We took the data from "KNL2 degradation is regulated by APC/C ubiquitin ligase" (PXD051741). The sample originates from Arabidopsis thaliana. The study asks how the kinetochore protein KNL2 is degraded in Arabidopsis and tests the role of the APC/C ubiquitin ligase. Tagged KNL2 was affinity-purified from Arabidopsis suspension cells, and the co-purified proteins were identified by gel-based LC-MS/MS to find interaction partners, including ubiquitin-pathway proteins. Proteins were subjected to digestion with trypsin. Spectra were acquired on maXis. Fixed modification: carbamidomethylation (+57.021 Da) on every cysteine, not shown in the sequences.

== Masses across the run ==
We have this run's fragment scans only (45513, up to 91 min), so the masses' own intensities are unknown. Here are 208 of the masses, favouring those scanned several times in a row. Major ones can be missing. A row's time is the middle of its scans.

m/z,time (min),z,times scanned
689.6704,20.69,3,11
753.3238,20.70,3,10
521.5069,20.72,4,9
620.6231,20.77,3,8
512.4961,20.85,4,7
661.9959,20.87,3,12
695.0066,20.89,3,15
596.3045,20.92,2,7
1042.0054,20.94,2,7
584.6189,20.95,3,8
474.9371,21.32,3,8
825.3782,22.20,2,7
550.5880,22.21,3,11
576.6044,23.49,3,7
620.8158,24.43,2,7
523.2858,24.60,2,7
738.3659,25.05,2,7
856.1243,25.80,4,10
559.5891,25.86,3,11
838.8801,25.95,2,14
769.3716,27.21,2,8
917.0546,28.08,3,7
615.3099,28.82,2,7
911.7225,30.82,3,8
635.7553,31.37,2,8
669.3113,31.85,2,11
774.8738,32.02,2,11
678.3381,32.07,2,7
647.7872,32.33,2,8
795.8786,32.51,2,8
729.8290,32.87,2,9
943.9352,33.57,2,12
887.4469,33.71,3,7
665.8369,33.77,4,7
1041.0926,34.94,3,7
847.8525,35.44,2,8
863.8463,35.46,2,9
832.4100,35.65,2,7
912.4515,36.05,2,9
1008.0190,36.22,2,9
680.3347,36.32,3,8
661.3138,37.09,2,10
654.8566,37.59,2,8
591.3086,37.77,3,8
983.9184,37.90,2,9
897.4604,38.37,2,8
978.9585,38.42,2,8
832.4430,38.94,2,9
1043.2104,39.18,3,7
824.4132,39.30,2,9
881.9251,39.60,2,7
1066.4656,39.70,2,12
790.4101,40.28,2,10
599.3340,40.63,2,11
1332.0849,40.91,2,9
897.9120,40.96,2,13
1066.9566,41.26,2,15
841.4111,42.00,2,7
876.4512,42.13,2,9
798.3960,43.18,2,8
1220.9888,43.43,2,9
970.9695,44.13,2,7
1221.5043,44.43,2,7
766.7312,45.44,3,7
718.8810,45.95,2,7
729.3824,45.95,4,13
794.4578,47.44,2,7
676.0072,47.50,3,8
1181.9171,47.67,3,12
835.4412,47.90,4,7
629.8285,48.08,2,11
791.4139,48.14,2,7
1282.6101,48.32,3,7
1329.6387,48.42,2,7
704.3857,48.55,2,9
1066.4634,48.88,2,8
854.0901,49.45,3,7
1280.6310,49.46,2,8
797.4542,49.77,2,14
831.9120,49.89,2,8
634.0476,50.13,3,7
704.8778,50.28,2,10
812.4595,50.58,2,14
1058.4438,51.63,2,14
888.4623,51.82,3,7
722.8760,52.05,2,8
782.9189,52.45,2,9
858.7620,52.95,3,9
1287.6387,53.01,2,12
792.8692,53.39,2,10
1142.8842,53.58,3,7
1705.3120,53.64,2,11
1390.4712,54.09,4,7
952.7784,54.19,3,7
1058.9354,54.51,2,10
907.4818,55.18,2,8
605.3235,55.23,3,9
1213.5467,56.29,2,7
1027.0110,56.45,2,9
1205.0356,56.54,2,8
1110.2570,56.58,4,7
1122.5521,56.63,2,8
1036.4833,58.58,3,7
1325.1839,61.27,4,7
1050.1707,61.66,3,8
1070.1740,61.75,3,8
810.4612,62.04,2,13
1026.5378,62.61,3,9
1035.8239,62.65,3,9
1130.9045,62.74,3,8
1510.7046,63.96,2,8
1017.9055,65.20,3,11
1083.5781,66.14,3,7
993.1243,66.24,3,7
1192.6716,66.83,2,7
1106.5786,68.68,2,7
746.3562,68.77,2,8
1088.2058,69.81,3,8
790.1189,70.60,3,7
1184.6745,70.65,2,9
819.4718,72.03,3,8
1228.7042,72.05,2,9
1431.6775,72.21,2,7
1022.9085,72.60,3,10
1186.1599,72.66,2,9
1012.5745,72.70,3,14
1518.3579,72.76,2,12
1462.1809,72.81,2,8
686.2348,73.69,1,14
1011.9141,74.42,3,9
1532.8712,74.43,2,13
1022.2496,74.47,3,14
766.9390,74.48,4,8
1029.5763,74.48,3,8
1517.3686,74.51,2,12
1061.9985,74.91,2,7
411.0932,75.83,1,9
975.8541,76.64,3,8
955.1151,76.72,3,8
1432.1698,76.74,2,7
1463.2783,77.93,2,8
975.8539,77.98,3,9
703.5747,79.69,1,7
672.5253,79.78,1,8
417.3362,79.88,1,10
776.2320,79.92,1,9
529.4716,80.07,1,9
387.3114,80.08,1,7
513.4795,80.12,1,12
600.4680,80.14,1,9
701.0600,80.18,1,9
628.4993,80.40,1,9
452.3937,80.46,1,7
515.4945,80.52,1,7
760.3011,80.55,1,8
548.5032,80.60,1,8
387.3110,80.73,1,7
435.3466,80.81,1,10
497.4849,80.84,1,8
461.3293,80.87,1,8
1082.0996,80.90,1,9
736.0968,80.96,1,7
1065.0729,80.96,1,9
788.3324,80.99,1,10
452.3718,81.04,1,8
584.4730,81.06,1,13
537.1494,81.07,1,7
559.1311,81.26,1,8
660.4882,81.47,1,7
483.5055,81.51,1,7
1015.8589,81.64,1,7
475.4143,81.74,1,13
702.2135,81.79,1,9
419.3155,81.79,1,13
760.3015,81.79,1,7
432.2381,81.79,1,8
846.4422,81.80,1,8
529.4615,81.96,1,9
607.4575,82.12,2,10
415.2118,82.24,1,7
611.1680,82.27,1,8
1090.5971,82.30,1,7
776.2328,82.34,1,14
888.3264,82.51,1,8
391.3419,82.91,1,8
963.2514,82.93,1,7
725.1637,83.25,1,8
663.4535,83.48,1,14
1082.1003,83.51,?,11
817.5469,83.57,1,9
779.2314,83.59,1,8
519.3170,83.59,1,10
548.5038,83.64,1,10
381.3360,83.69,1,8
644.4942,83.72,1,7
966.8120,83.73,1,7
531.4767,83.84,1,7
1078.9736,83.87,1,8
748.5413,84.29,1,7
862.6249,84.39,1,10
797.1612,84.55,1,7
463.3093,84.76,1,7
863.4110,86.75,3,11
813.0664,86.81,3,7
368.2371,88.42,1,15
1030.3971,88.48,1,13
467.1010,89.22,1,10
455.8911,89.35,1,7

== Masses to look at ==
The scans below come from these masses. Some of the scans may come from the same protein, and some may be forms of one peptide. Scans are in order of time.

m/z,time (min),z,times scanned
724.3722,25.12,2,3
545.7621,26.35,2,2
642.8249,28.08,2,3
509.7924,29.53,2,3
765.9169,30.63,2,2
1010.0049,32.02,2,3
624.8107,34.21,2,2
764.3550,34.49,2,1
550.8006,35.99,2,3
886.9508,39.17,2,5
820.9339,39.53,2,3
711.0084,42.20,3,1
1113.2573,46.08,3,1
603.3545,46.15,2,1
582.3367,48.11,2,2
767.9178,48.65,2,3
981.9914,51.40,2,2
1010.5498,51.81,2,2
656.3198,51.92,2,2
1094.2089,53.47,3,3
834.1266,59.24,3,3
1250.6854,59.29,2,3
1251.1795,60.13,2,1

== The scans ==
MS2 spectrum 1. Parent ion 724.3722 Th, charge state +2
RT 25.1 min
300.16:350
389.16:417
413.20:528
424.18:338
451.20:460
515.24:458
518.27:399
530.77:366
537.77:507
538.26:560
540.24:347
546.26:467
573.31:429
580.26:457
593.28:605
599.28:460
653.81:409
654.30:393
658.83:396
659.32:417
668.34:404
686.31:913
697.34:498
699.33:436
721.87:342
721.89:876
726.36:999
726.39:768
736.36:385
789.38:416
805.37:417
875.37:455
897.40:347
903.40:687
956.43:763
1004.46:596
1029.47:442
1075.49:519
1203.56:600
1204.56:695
First choice: SSNTKPSSNTAQIL
Chance of being right: 70%
Alternatives: another sequence or form (30%)
From: Microtubule-associated protein 70-1 (MAP70.1, Q9C9X0), if the peptide is right
Assignments: 538.26 (b11^2+), 593.28 (b12-H2O^2+), 658.83 (b13^2+), 789.38 (b8), 903.40 (b9), 1004.46 (b10), 1075.49 (b11), 1203.56 (b12), 1204.56 (b12 13C)

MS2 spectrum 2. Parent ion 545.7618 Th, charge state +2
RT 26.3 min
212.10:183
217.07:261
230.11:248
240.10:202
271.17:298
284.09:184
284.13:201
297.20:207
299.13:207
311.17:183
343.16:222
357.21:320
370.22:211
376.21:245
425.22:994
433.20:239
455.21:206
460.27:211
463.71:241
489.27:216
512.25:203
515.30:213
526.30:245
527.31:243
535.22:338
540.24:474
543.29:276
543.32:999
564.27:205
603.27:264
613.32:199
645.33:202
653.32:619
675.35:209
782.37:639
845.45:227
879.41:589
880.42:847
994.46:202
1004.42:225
First choice: PNPEIDSYR
Chance of being right: 99%
From: SEC1 family transport protein SLY1 (SLY1, Q9SL48)
Assignments: 212.10 (b2), 425.22 (y3), 455.21 (internal PEID), 540.24 (y4), 653.32 (y5), 782.37 (y6), 879.41 (y7)

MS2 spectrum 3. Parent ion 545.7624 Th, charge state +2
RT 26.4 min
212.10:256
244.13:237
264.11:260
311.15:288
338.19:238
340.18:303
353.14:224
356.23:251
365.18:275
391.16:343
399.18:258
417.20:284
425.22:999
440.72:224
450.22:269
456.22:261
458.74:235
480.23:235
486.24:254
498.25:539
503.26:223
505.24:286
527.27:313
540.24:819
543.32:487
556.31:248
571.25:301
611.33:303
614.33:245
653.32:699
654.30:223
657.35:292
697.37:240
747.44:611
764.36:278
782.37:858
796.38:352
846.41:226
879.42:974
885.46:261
The same precursor as scan 2 and at about the same time. Recurring here: scan 2's b2, y3, y4, y5, y6 and y7.
First choice: PNPEIDSYR
Chance of being right: 99%
From: SEC1 family transport protein SLY1 (SLY1, Q9SL48)
Assignments: 212.10 (b2), 338.19 (y2), 425.22 (y3), 540.24 (y4), 653.32 (y5), 764.36 (y6-H2O), 782.37 (y6), 879.42 (y7)

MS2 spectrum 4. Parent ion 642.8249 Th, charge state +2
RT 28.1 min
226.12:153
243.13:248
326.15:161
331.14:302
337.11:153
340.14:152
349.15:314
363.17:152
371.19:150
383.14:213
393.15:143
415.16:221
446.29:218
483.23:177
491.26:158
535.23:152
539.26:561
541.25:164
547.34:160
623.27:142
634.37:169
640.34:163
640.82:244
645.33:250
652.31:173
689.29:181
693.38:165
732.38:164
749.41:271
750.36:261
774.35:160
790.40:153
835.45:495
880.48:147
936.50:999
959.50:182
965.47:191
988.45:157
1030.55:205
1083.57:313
First choice: NSFTSNSTSVLK
Chance of being right: 99%
From: Microtubule-associated protein 70-1 (MAP70.1, Q9C9X0)
Assignments: 331.14 (b3-H2O), 349.15 (b3), 446.29 (y4), 547.34 (y5), 634.37 (y6), 835.45 (y8), 936.50 (y9), 1083.57 (y10)

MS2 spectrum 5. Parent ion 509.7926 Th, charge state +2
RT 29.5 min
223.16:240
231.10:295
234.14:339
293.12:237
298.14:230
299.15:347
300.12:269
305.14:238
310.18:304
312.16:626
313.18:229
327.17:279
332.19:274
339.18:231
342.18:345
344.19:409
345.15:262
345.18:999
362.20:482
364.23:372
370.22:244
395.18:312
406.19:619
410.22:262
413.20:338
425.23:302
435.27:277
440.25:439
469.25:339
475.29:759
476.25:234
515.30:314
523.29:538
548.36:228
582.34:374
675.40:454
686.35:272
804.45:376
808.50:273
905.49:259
First choice: LTESLLQSK
Chance of being right: 99%
From: Microtubule-associated protein 70-1 (MAP70.1, Q9C9X0)
Assignments: 234.14 (y2), 344.19 (y3-H2O), 345.18 (y3-NH3), 362.20 (y3), 413.20 (b4-H2O), 475.29 (y4), 675.40 (y6), 804.45 (y7), 905.49 (y8)

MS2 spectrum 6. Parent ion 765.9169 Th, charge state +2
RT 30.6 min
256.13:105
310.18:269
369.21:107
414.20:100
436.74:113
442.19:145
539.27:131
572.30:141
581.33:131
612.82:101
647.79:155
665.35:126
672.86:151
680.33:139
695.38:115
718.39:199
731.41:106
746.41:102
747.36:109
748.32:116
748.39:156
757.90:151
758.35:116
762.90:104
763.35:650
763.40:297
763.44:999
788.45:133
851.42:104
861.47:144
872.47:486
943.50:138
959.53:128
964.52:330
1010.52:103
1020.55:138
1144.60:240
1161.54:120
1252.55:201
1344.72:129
First choice: SVSIGQQIHGYTIK
Chance of being right: 90%
From: Pentatricopeptide repeat-containing protein At2g41080 (PCMP-H29, Q8S9M4)
Assignments: 256.13 (b3-H2O), 369.21 (b4-H2O), 572.30 (b6), 581.33 (y5), 672.86 (y12^2+), 959.53 (y8), 1144.60 (y10), 1344.72 (y12)

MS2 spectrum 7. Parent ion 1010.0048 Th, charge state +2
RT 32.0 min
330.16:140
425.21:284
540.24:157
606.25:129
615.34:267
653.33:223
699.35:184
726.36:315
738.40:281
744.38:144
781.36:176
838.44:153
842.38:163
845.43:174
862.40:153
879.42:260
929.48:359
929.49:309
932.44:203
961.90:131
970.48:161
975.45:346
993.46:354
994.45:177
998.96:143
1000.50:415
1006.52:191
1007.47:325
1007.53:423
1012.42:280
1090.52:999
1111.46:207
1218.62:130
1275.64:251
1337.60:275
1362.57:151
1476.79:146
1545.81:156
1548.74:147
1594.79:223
Against scan 3, the neutral mass is about 928.48 Da heavier. Shared peaks include scan 3's y3, y4, y5 and y7.
First choice: TVEALTEGKPNPEIDSYR
Chance of being right: 99%
From: SEC1 family transport protein SLY1 (SLY1, Q9SL48)
Assignments: 330.16 (b3), 425.21 (y3), 540.24 (y4), 615.34 (b6), 653.33 (y5), 726.36 (b7-H2O), 744.38 (b7), 845.43 (y15^2+), 862.40 (y7-NH3), 879.42 (y7), 929.49 (b9), 975.45 (y8-H2O), 993.46 (y8), 1090.52 (y9), 1218.62 (y10), 1275.64 (y11), 1594.79 (b15)

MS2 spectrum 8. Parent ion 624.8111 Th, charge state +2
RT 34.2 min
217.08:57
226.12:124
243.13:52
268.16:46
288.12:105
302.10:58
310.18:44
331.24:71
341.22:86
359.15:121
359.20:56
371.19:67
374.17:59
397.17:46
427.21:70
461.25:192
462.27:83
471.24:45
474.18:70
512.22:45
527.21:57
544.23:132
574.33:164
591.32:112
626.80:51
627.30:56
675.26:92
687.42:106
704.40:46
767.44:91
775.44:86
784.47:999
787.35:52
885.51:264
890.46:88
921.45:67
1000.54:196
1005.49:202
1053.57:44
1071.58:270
First choice: DKDDAIEMLAK
Chance of being right: 99%
From: Microtubule-associated protein 70-1 (MAP70.1, Q9C9X0) (or a close relative)
Assignments: 226.12 (b2-H2O), 331.24 (y3), 359.15 (b3), 374.17 (internal IEM), 462.27 (y4), 474.18 (b4), 527.21 (b5-H2O), 591.32 (y5), 704.40 (y6), 775.44 (y7), 787.35 (b7), 890.46 (y8), 1005.49 (y9)

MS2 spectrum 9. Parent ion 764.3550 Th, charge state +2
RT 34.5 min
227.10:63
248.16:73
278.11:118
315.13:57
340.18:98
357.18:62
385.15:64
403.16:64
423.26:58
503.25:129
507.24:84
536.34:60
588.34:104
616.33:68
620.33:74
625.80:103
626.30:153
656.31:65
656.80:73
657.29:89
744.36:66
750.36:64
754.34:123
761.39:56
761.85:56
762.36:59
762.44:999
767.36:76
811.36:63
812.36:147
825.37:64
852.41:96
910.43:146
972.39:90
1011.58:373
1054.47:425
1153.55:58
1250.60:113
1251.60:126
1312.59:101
First choice: YNPVSDTMISGDTK
Chance of being right: 99%
From: Peptidyl-prolyl cis-trans isomerase CYP71 (CYP71, Q8W4D0)
Assignments: 248.16 (y2), 278.11 (b2), 507.24 (y5), 620.33 (y6), 625.80 (y12^2+), 626.30 (y12^2+ 13C), 852.41 (y8), 1054.47 (y10), 1153.55 (y11), 1250.60 (y12), 1251.60 (y12 13C)

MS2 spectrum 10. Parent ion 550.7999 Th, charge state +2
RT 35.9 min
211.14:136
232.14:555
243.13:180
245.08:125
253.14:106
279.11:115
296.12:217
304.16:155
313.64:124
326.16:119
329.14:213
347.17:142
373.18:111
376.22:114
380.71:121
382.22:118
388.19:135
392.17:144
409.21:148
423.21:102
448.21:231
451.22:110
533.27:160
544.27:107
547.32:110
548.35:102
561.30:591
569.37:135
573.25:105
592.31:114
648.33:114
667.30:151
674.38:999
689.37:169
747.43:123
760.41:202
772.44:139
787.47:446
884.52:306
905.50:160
First choice: ESPLLLTDGR
Chance of being right: 99%
From: hypothetical protein (AT9943_LOCUS2334, A0A7G2DX04)
Assignments: 211.14 (internal PL), 232.14 (y2), 296.12 (b3-H2O), 347.17 (y3), 409.21 (b4-H2O), 448.21 (y4), 544.27 (y5-NH3), 561.30 (y5), 674.38 (y6), 787.47 (y7), 884.52 (y8)

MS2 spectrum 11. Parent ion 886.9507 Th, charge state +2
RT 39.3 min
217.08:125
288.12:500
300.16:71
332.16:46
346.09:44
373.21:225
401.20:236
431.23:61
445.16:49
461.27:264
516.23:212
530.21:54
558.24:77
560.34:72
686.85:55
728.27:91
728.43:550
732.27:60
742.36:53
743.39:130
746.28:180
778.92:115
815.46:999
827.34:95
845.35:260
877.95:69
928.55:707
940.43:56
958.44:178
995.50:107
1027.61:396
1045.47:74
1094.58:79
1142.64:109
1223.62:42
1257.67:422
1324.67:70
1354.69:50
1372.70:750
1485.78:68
First choice: SEAIDNDVISPAVGSGIK via the M+1 peak
Chance of being right: 90%
From: Kinetochore-associated protein KNL-2 homolog (KNL2, F4KCE9)
Assignments: 217.08 (b2), 288.12 (b3), 300.16 (internal AID), 373.21 (a4), 401.20 (b4), 461.27 (y5), 516.23 (b5), 560.34 (y6), 728.27 (b7-NH3), 728.43 (y8), 815.46 (y9), 827.34 (b8-NH3), 877.95 (p-NH3^2+), 928.55 (y10), 940.43 (b9-NH3), 1027.61 (y11), 1142.64 (y12), 1354.69 (y14-NH3)

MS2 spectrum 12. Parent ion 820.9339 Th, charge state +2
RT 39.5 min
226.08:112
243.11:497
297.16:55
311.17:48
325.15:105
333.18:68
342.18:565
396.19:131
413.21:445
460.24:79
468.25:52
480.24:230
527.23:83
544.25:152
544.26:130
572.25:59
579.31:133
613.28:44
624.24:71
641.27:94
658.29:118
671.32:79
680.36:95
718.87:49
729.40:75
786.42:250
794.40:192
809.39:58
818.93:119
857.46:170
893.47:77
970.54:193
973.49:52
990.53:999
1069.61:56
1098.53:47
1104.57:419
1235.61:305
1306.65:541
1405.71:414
First choice: ELEEAVLAGGAAANAVR
Chance of being right: 90%
From: Microtubule-associated protein 70-1 (MAP70.1, Q9C9X0) (or a close relative)
Assignments: 544.26 (a5), 572.25 (b5), 671.32 (b6), 729.40 (y8), 786.42 (y9), 857.46 (y10), 970.54 (y11), 1069.61 (y12)

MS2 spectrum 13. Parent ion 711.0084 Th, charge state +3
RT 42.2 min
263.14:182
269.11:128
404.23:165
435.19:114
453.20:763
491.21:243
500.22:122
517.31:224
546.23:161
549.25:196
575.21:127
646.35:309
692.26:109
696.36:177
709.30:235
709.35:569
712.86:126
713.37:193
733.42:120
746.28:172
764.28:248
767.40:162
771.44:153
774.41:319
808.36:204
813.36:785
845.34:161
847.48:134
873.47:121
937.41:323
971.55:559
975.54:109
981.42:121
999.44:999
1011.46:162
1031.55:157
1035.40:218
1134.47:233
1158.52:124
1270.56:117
First choice: M[Oxidation]IGGGNYVEYGSLQELTQR
Chance of being right: 99%
From: SEC1 family transport protein SLY1 (SLY1, Q9SL48)
Assignments: 404.23 (y3), 517.31 (y4), 546.23 (b6), 646.35 (y5), 692.26 (b7-NH3), 709.30 (b7), 774.41 (y6), 808.36 (b8), 937.41 (b9), 1031.55 (y9)

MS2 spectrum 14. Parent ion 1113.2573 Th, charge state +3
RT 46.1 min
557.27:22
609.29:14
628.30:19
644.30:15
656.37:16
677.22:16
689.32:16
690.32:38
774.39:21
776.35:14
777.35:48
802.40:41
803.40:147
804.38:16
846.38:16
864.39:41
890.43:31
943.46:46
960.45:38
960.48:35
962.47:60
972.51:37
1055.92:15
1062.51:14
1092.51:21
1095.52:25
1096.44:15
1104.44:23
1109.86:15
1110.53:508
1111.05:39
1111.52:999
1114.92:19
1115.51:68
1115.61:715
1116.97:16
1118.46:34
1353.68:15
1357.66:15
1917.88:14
First choice: no confident match

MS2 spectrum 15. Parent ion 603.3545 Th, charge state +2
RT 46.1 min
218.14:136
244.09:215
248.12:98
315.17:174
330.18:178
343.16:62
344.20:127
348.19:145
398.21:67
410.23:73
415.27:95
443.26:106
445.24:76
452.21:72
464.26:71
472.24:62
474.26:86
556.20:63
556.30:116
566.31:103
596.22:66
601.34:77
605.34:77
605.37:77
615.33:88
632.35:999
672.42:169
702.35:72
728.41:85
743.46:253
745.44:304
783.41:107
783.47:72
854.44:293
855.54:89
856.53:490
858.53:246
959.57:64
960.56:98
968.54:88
First choice: VFTIIPAAAFR
Chance of being right: 99%
From: Armadillo repeat only 2 (ARO2, Q9FKW5)
Assignments: 330.18 (b3-H2O), 348.19 (b3), 443.26 (b4-H2O), 464.26 (y4), 615.33 (y6-NH3), 632.35 (y6), 728.41 (y7-NH3), 745.44 (y7), 858.53 (y8), 959.57 (y9)

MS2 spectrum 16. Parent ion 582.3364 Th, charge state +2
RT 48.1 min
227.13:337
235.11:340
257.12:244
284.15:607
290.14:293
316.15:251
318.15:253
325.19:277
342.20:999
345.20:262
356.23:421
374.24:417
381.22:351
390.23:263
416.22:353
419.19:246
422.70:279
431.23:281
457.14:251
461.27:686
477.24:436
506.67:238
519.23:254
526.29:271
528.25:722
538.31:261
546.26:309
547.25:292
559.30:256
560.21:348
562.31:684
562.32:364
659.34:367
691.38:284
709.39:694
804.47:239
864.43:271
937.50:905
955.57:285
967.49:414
First choice: LLDIFTSLNK
Chance of being right: 99%
From: Exocyst subunit Exo70 family protein (At4g31540, A0A654FUL8)
Assignments: 342.20 (b3), 461.27 (y4), 477.24 (internal DIFT), 562.32 (y5), 691.38 (y6-H2O), 709.39 (y6), 804.47 (y7-H2O), 937.50 (y8)

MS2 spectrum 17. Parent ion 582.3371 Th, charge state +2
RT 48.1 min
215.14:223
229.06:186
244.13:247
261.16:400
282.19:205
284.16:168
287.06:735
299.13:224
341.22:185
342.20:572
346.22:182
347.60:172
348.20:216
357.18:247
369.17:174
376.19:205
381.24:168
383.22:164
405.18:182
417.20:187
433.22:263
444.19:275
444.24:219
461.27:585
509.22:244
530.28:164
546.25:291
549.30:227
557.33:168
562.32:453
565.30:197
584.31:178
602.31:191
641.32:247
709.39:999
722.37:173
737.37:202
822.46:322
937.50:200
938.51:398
Same precursor as scan 16 and at about the same time. Recurring here: that scan's b3, y4, y5, y6 and y8.
First choice: LLDIFTSLNK
Chance of being right: 99%
From: Exocyst subunit Exo70 family protein (At4g31540, A0A654FUL8)
Assignments: 261.16 (y2), 342.20 (b3), 376.19 (internal DIF), 444.24 (y4-NH3), 461.27 (y4), 562.32 (y5), 709.39 (y6), 822.46 (y7), 937.50 (y8)

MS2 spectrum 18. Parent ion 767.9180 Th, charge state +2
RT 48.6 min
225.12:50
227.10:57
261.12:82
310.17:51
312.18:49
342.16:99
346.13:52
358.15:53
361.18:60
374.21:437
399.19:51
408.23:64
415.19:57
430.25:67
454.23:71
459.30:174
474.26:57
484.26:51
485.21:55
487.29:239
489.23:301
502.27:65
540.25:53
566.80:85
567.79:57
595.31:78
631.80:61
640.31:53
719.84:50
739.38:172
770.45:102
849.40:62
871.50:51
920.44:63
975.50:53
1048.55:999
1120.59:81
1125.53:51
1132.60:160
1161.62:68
First choice: LPYIPGAVEWVYK
Chance of being right: 90%
From: Peptidyl-prolyl cis-trans isomerase CYP71 (CYP71, Q8W4D0)
Assignments: 261.12 (internal PY), 310.17 (y2), 374.21 (b3), 415.19 (internal VEW), 454.23 (internal PGAVE), 459.30 (a4), 487.29 (b4), 595.31 (y4), 640.31 (internal PGAVEW), 1048.55 (y9), 1161.62 (y10)

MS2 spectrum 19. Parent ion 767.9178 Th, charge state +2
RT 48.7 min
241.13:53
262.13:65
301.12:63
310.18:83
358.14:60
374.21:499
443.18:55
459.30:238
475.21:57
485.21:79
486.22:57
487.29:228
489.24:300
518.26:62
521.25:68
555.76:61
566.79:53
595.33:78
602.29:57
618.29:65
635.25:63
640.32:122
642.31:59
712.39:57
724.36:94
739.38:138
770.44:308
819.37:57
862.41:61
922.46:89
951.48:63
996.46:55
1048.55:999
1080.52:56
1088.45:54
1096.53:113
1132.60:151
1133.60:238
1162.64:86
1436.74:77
Same precursor as scan 18 and at about the same time. The peaks in common include scan 18's b3, b4, y2, y4 and y9.
First choice: LPYIPGAVEWVYK
Chance of being right: 99%
From: Peptidyl-prolyl cis-trans isomerase CYP71 (CYP71, Q8W4D0)
Assignments: 310.18 (y2), 374.21 (b3), 459.30 (a4), 487.29 (b4), 595.33 (y4), 724.36 (y5), 951.48 (y8), 1048.55 (y9)

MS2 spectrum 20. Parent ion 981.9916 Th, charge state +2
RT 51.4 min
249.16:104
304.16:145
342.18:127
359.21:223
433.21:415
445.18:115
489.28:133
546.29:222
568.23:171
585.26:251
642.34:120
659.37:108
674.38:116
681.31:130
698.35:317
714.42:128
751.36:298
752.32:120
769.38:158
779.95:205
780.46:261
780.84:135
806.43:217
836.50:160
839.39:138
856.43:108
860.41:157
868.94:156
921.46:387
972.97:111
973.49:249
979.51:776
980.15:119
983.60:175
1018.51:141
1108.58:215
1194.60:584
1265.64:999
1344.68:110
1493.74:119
First choice: LNNQDIASSVDFLIEER
Chance of being right: 99%
From: Uncharacterized protein (AN1_LOCUS7734, A0A654EXL2)
Assignments: 304.16 (y2), 342.18 (b3), 433.21 (y3), 546.29 (y4), 568.23 (b5-NH3), 585.26 (b5), 642.34 (y5-NH3), 659.37 (y5), 681.31 (b6-NH3), 698.35 (b6), 769.38 (b7), 806.43 (y6), 839.39 (b8-NH3), 856.43 (b8), 921.46 (y7), 973.49 (p-NH3^2+), 1194.60 (y10), 1265.64 (y11), 1493.74 (y13)

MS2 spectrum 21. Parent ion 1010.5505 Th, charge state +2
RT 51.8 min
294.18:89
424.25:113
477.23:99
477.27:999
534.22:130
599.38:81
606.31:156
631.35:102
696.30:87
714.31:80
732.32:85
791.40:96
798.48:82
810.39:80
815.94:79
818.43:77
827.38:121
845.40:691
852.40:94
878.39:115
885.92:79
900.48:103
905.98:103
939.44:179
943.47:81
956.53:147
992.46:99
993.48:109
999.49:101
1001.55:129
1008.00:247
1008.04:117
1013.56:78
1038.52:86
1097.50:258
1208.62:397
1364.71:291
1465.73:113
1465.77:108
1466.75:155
First choice: VLQTITGVGLVSEVFNESK
Chance of being right: 90%
From: Amidophosphoribosyltransferase 1, chloroplastic (ASE1, Q9SI61)
Assignments: 424.25 (b4-H2O), 477.23 (y4), 939.44 (y8), 1001.55 (p-H2O^2+), 1038.52 (y9), 1208.62 (y11), 1364.71 (y13), 1465.77 (y14)

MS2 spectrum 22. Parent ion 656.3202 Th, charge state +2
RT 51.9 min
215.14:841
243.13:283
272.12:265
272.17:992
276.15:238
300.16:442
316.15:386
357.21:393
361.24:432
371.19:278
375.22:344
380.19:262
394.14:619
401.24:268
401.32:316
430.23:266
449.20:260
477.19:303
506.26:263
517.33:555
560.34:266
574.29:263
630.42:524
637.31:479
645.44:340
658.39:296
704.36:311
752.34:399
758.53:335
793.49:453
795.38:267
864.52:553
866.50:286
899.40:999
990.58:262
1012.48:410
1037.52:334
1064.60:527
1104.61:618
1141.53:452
First choice: GLELFDMMVEK
Chance of being right: 99%
From: Pentatricopeptide repeat-containing protein At2g41080 (PCMP-H29, Q8S9M4)
Assignments: 276.15 (y2), 300.16 (b3), 357.21 (y3-H2O), 375.22 (y3), 394.14 (internal FDM), 506.26 (y4), 637.31 (y5), 752.34 (y6), 899.40 (y7), 1012.48 (y8), 1141.53 (y9)

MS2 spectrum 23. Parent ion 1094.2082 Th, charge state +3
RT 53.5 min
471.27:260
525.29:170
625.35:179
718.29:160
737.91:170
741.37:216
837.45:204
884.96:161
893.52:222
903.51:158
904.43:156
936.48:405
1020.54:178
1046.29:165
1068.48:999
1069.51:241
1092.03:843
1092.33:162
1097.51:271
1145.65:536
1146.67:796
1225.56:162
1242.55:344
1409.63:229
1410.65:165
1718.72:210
First choice: EDSEEKPPSELPAPATEDNVPGVLYDLLQK
Chance of being right: 60%
Alternatives: another sequence or form (40%)
From: Microtubule-associated protein 70-1 (MAP70.1, Q9C9X0), if the peptide is right
Assignments: 718.29 (b6), 904.43 (b17^2+), 936.48 (y17^2+), 1020.54 (y19^2+), 1068.48 (b20^2+), 1145.65 (y10), 1409.63 (b13)

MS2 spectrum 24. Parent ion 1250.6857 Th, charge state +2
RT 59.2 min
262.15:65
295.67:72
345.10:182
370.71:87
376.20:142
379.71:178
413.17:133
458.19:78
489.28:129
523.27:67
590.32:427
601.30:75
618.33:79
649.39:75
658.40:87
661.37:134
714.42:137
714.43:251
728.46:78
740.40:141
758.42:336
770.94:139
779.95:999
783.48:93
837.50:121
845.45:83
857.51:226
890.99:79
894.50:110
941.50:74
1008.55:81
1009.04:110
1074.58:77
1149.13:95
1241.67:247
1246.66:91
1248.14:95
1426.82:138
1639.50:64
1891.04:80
First choice: NVIYGATEILNGGELVEQLGLLGK
Chance of being right: 60%
Alternatives: another sequence or form (40%)
From: SEC1 family transport protein SLY1 (SLY1, Q9SL48), if the peptide is right
Assignments: 601.30 (b6-NH3), 618.33 (b6), 728.46 (y7), 857.51 (y8), 1074.58 (b10), 1241.67 (p-H2O^2+)

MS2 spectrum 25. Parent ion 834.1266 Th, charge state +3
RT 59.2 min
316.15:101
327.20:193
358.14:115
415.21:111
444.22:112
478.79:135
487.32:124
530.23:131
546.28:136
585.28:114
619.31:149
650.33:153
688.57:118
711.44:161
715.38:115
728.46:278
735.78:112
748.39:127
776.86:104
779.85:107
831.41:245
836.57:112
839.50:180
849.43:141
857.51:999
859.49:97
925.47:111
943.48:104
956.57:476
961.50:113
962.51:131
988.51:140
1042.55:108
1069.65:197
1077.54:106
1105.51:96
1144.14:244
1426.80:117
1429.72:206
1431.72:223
First choice: NVIYGATEILNGGELVEQLGLLGK
Chance of being right: 90%
From: SEC1 family transport protein SLY1 (SLY1, Q9SL48)
Assignments: 327.20 (b3), 478.79 (y9^2+), 487.32 (y5), 711.44 (y7-NH3), 728.46 (y7), 839.50 (y8-H2O), 857.51 (y8), 943.48 (b9-H2O), 956.57 (y9), 961.50 (b9), 1069.65 (y10), 1144.14 (y22^2+), 1426.80 (y14), 1431.72 (b14)

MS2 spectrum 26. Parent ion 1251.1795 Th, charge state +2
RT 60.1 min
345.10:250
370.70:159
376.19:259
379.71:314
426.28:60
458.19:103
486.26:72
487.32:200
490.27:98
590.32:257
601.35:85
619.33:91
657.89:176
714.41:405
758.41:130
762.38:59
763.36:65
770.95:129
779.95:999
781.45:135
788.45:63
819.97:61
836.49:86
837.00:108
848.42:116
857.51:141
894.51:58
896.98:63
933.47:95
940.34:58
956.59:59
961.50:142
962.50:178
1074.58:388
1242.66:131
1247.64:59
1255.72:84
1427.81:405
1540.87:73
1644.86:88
Compared with scan 25, this peptide measures about 0.99 Da heavier. The peaks in common include that scan's b9, y5, y8 and y9.
First choice: NVIYGATEILN[Deamidated]GGELVEQLGLLGK
Chance of being right: 80%
Alternatives: another sequence or form (20%)
From: SEC1 family transport protein SLY1 (SLY1, Q9SL48), if the peptide is right
Assignments: 487.32 (y5), 490.27 (b4), 848.42 (b8), 857.51 (y8), 956.59 (y9), 961.50 (b9), 1074.58 (b10), 1242.66 (p-NH3^2+), 1255.72 (y12), 1540.87 (y15), 1644.86 (b16)

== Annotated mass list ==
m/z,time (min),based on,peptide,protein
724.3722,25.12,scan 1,SSNTKPSSNTAQIL (uncertain),"MAP70.1, if the peptide is right"
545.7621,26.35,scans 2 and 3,PNPEIDSYR,SLY1
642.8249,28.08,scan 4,NSFTSNSTSVLK,MAP70.1
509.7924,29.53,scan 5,LTESLLQSK,MAP70.1
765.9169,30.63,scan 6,SVSIGQQIHGYTIK,PCMP-H29
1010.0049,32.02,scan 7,TVEALTEGKPNPEIDSYR,SLY1
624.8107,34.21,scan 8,DKDDAIEMLAK,MAP70.1 (or a close relative)
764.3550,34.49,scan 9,YNPVSDTMISGDTK,CYP71
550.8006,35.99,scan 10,ESPLLLTDGR,hypothetical protein (A0A7G2DX04)
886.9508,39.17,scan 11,SEAIDNDVISPAVGSGIK via the M+1 peak,KNL2
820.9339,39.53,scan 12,ELEEAVLAGGAAANAVR,MAP70.1 (or a close relative)
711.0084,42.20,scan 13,M[Oxidation]IGGGNYVEYGSLQELTQR,SLY1
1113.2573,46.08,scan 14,no label,-
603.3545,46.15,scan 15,VFTIIPAAAFR,ARO2
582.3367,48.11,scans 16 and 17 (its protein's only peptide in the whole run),LLDIFTSLNK,Exocyst subunit Exo70 family protein (A0A654FUL8) (rests on one peptide)
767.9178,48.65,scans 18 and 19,LPYIPGAVEWVYK,CYP71
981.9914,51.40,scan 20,LNNQDIASSVDFLIEER,Uncharacterized protein (A0A654EXL2)
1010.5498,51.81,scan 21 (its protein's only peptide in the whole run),VLQTITGVGLVSEVFNESK,ASE1 (rests on one peptide)
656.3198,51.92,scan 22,GLELFDMMVEK,PCMP-H29
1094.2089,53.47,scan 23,EDSEEKPPSELPAPATEDNVPGVLYDLLQK (uncertain),"MAP70.1, if the peptide is right"
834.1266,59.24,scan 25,NVIYGATEILNGGELVEQLGLLGK,SLY1
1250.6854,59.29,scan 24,NVIYGATEILNGGELVEQLGLLGK (uncertain),"SLY1, if the peptide is right"
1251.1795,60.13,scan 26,NVIYGATEILN[Deamidated]GGELVEQLGLLGK (uncertain),"SLY1, if the peptide is right"

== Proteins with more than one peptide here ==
- Scans 2, 3, 7, 13 and 25: 4 peptides of SEC1 family transport protein SLY1 (SLY1, Q9SL48). These scans cover residues 518-535, 563-581 and 587-610 of its 627 residues. Scans 24 and 26 may belong here too.
- Scans 4, 5, 8 and 12: 4 peptides of Microtubule-associated protein 70-1 (MAP70.1, Q9C9X0). These scans cover residues 123-131, 271-287, 434-445 and 541-551 of its 622 residues. 2 of the peptides could also come from a close relative. Scans 1 and 23 may belong here too.
- Scans 6 and 22: 2 peptides of Pentatricopeptide repeat-containing protein At2g41080 (PCMP-H29, Q8S9M4). These scans cover residues 191-204 and 398-408 of its 650 residues.
- Scans 9, 18 and 19: 2 peptides of Peptidyl-prolyl cis-trans isomerase CYP71 (CYP71, Q8W4D0). These scans cover residues 153-165 and 211-224 of its 631 residues.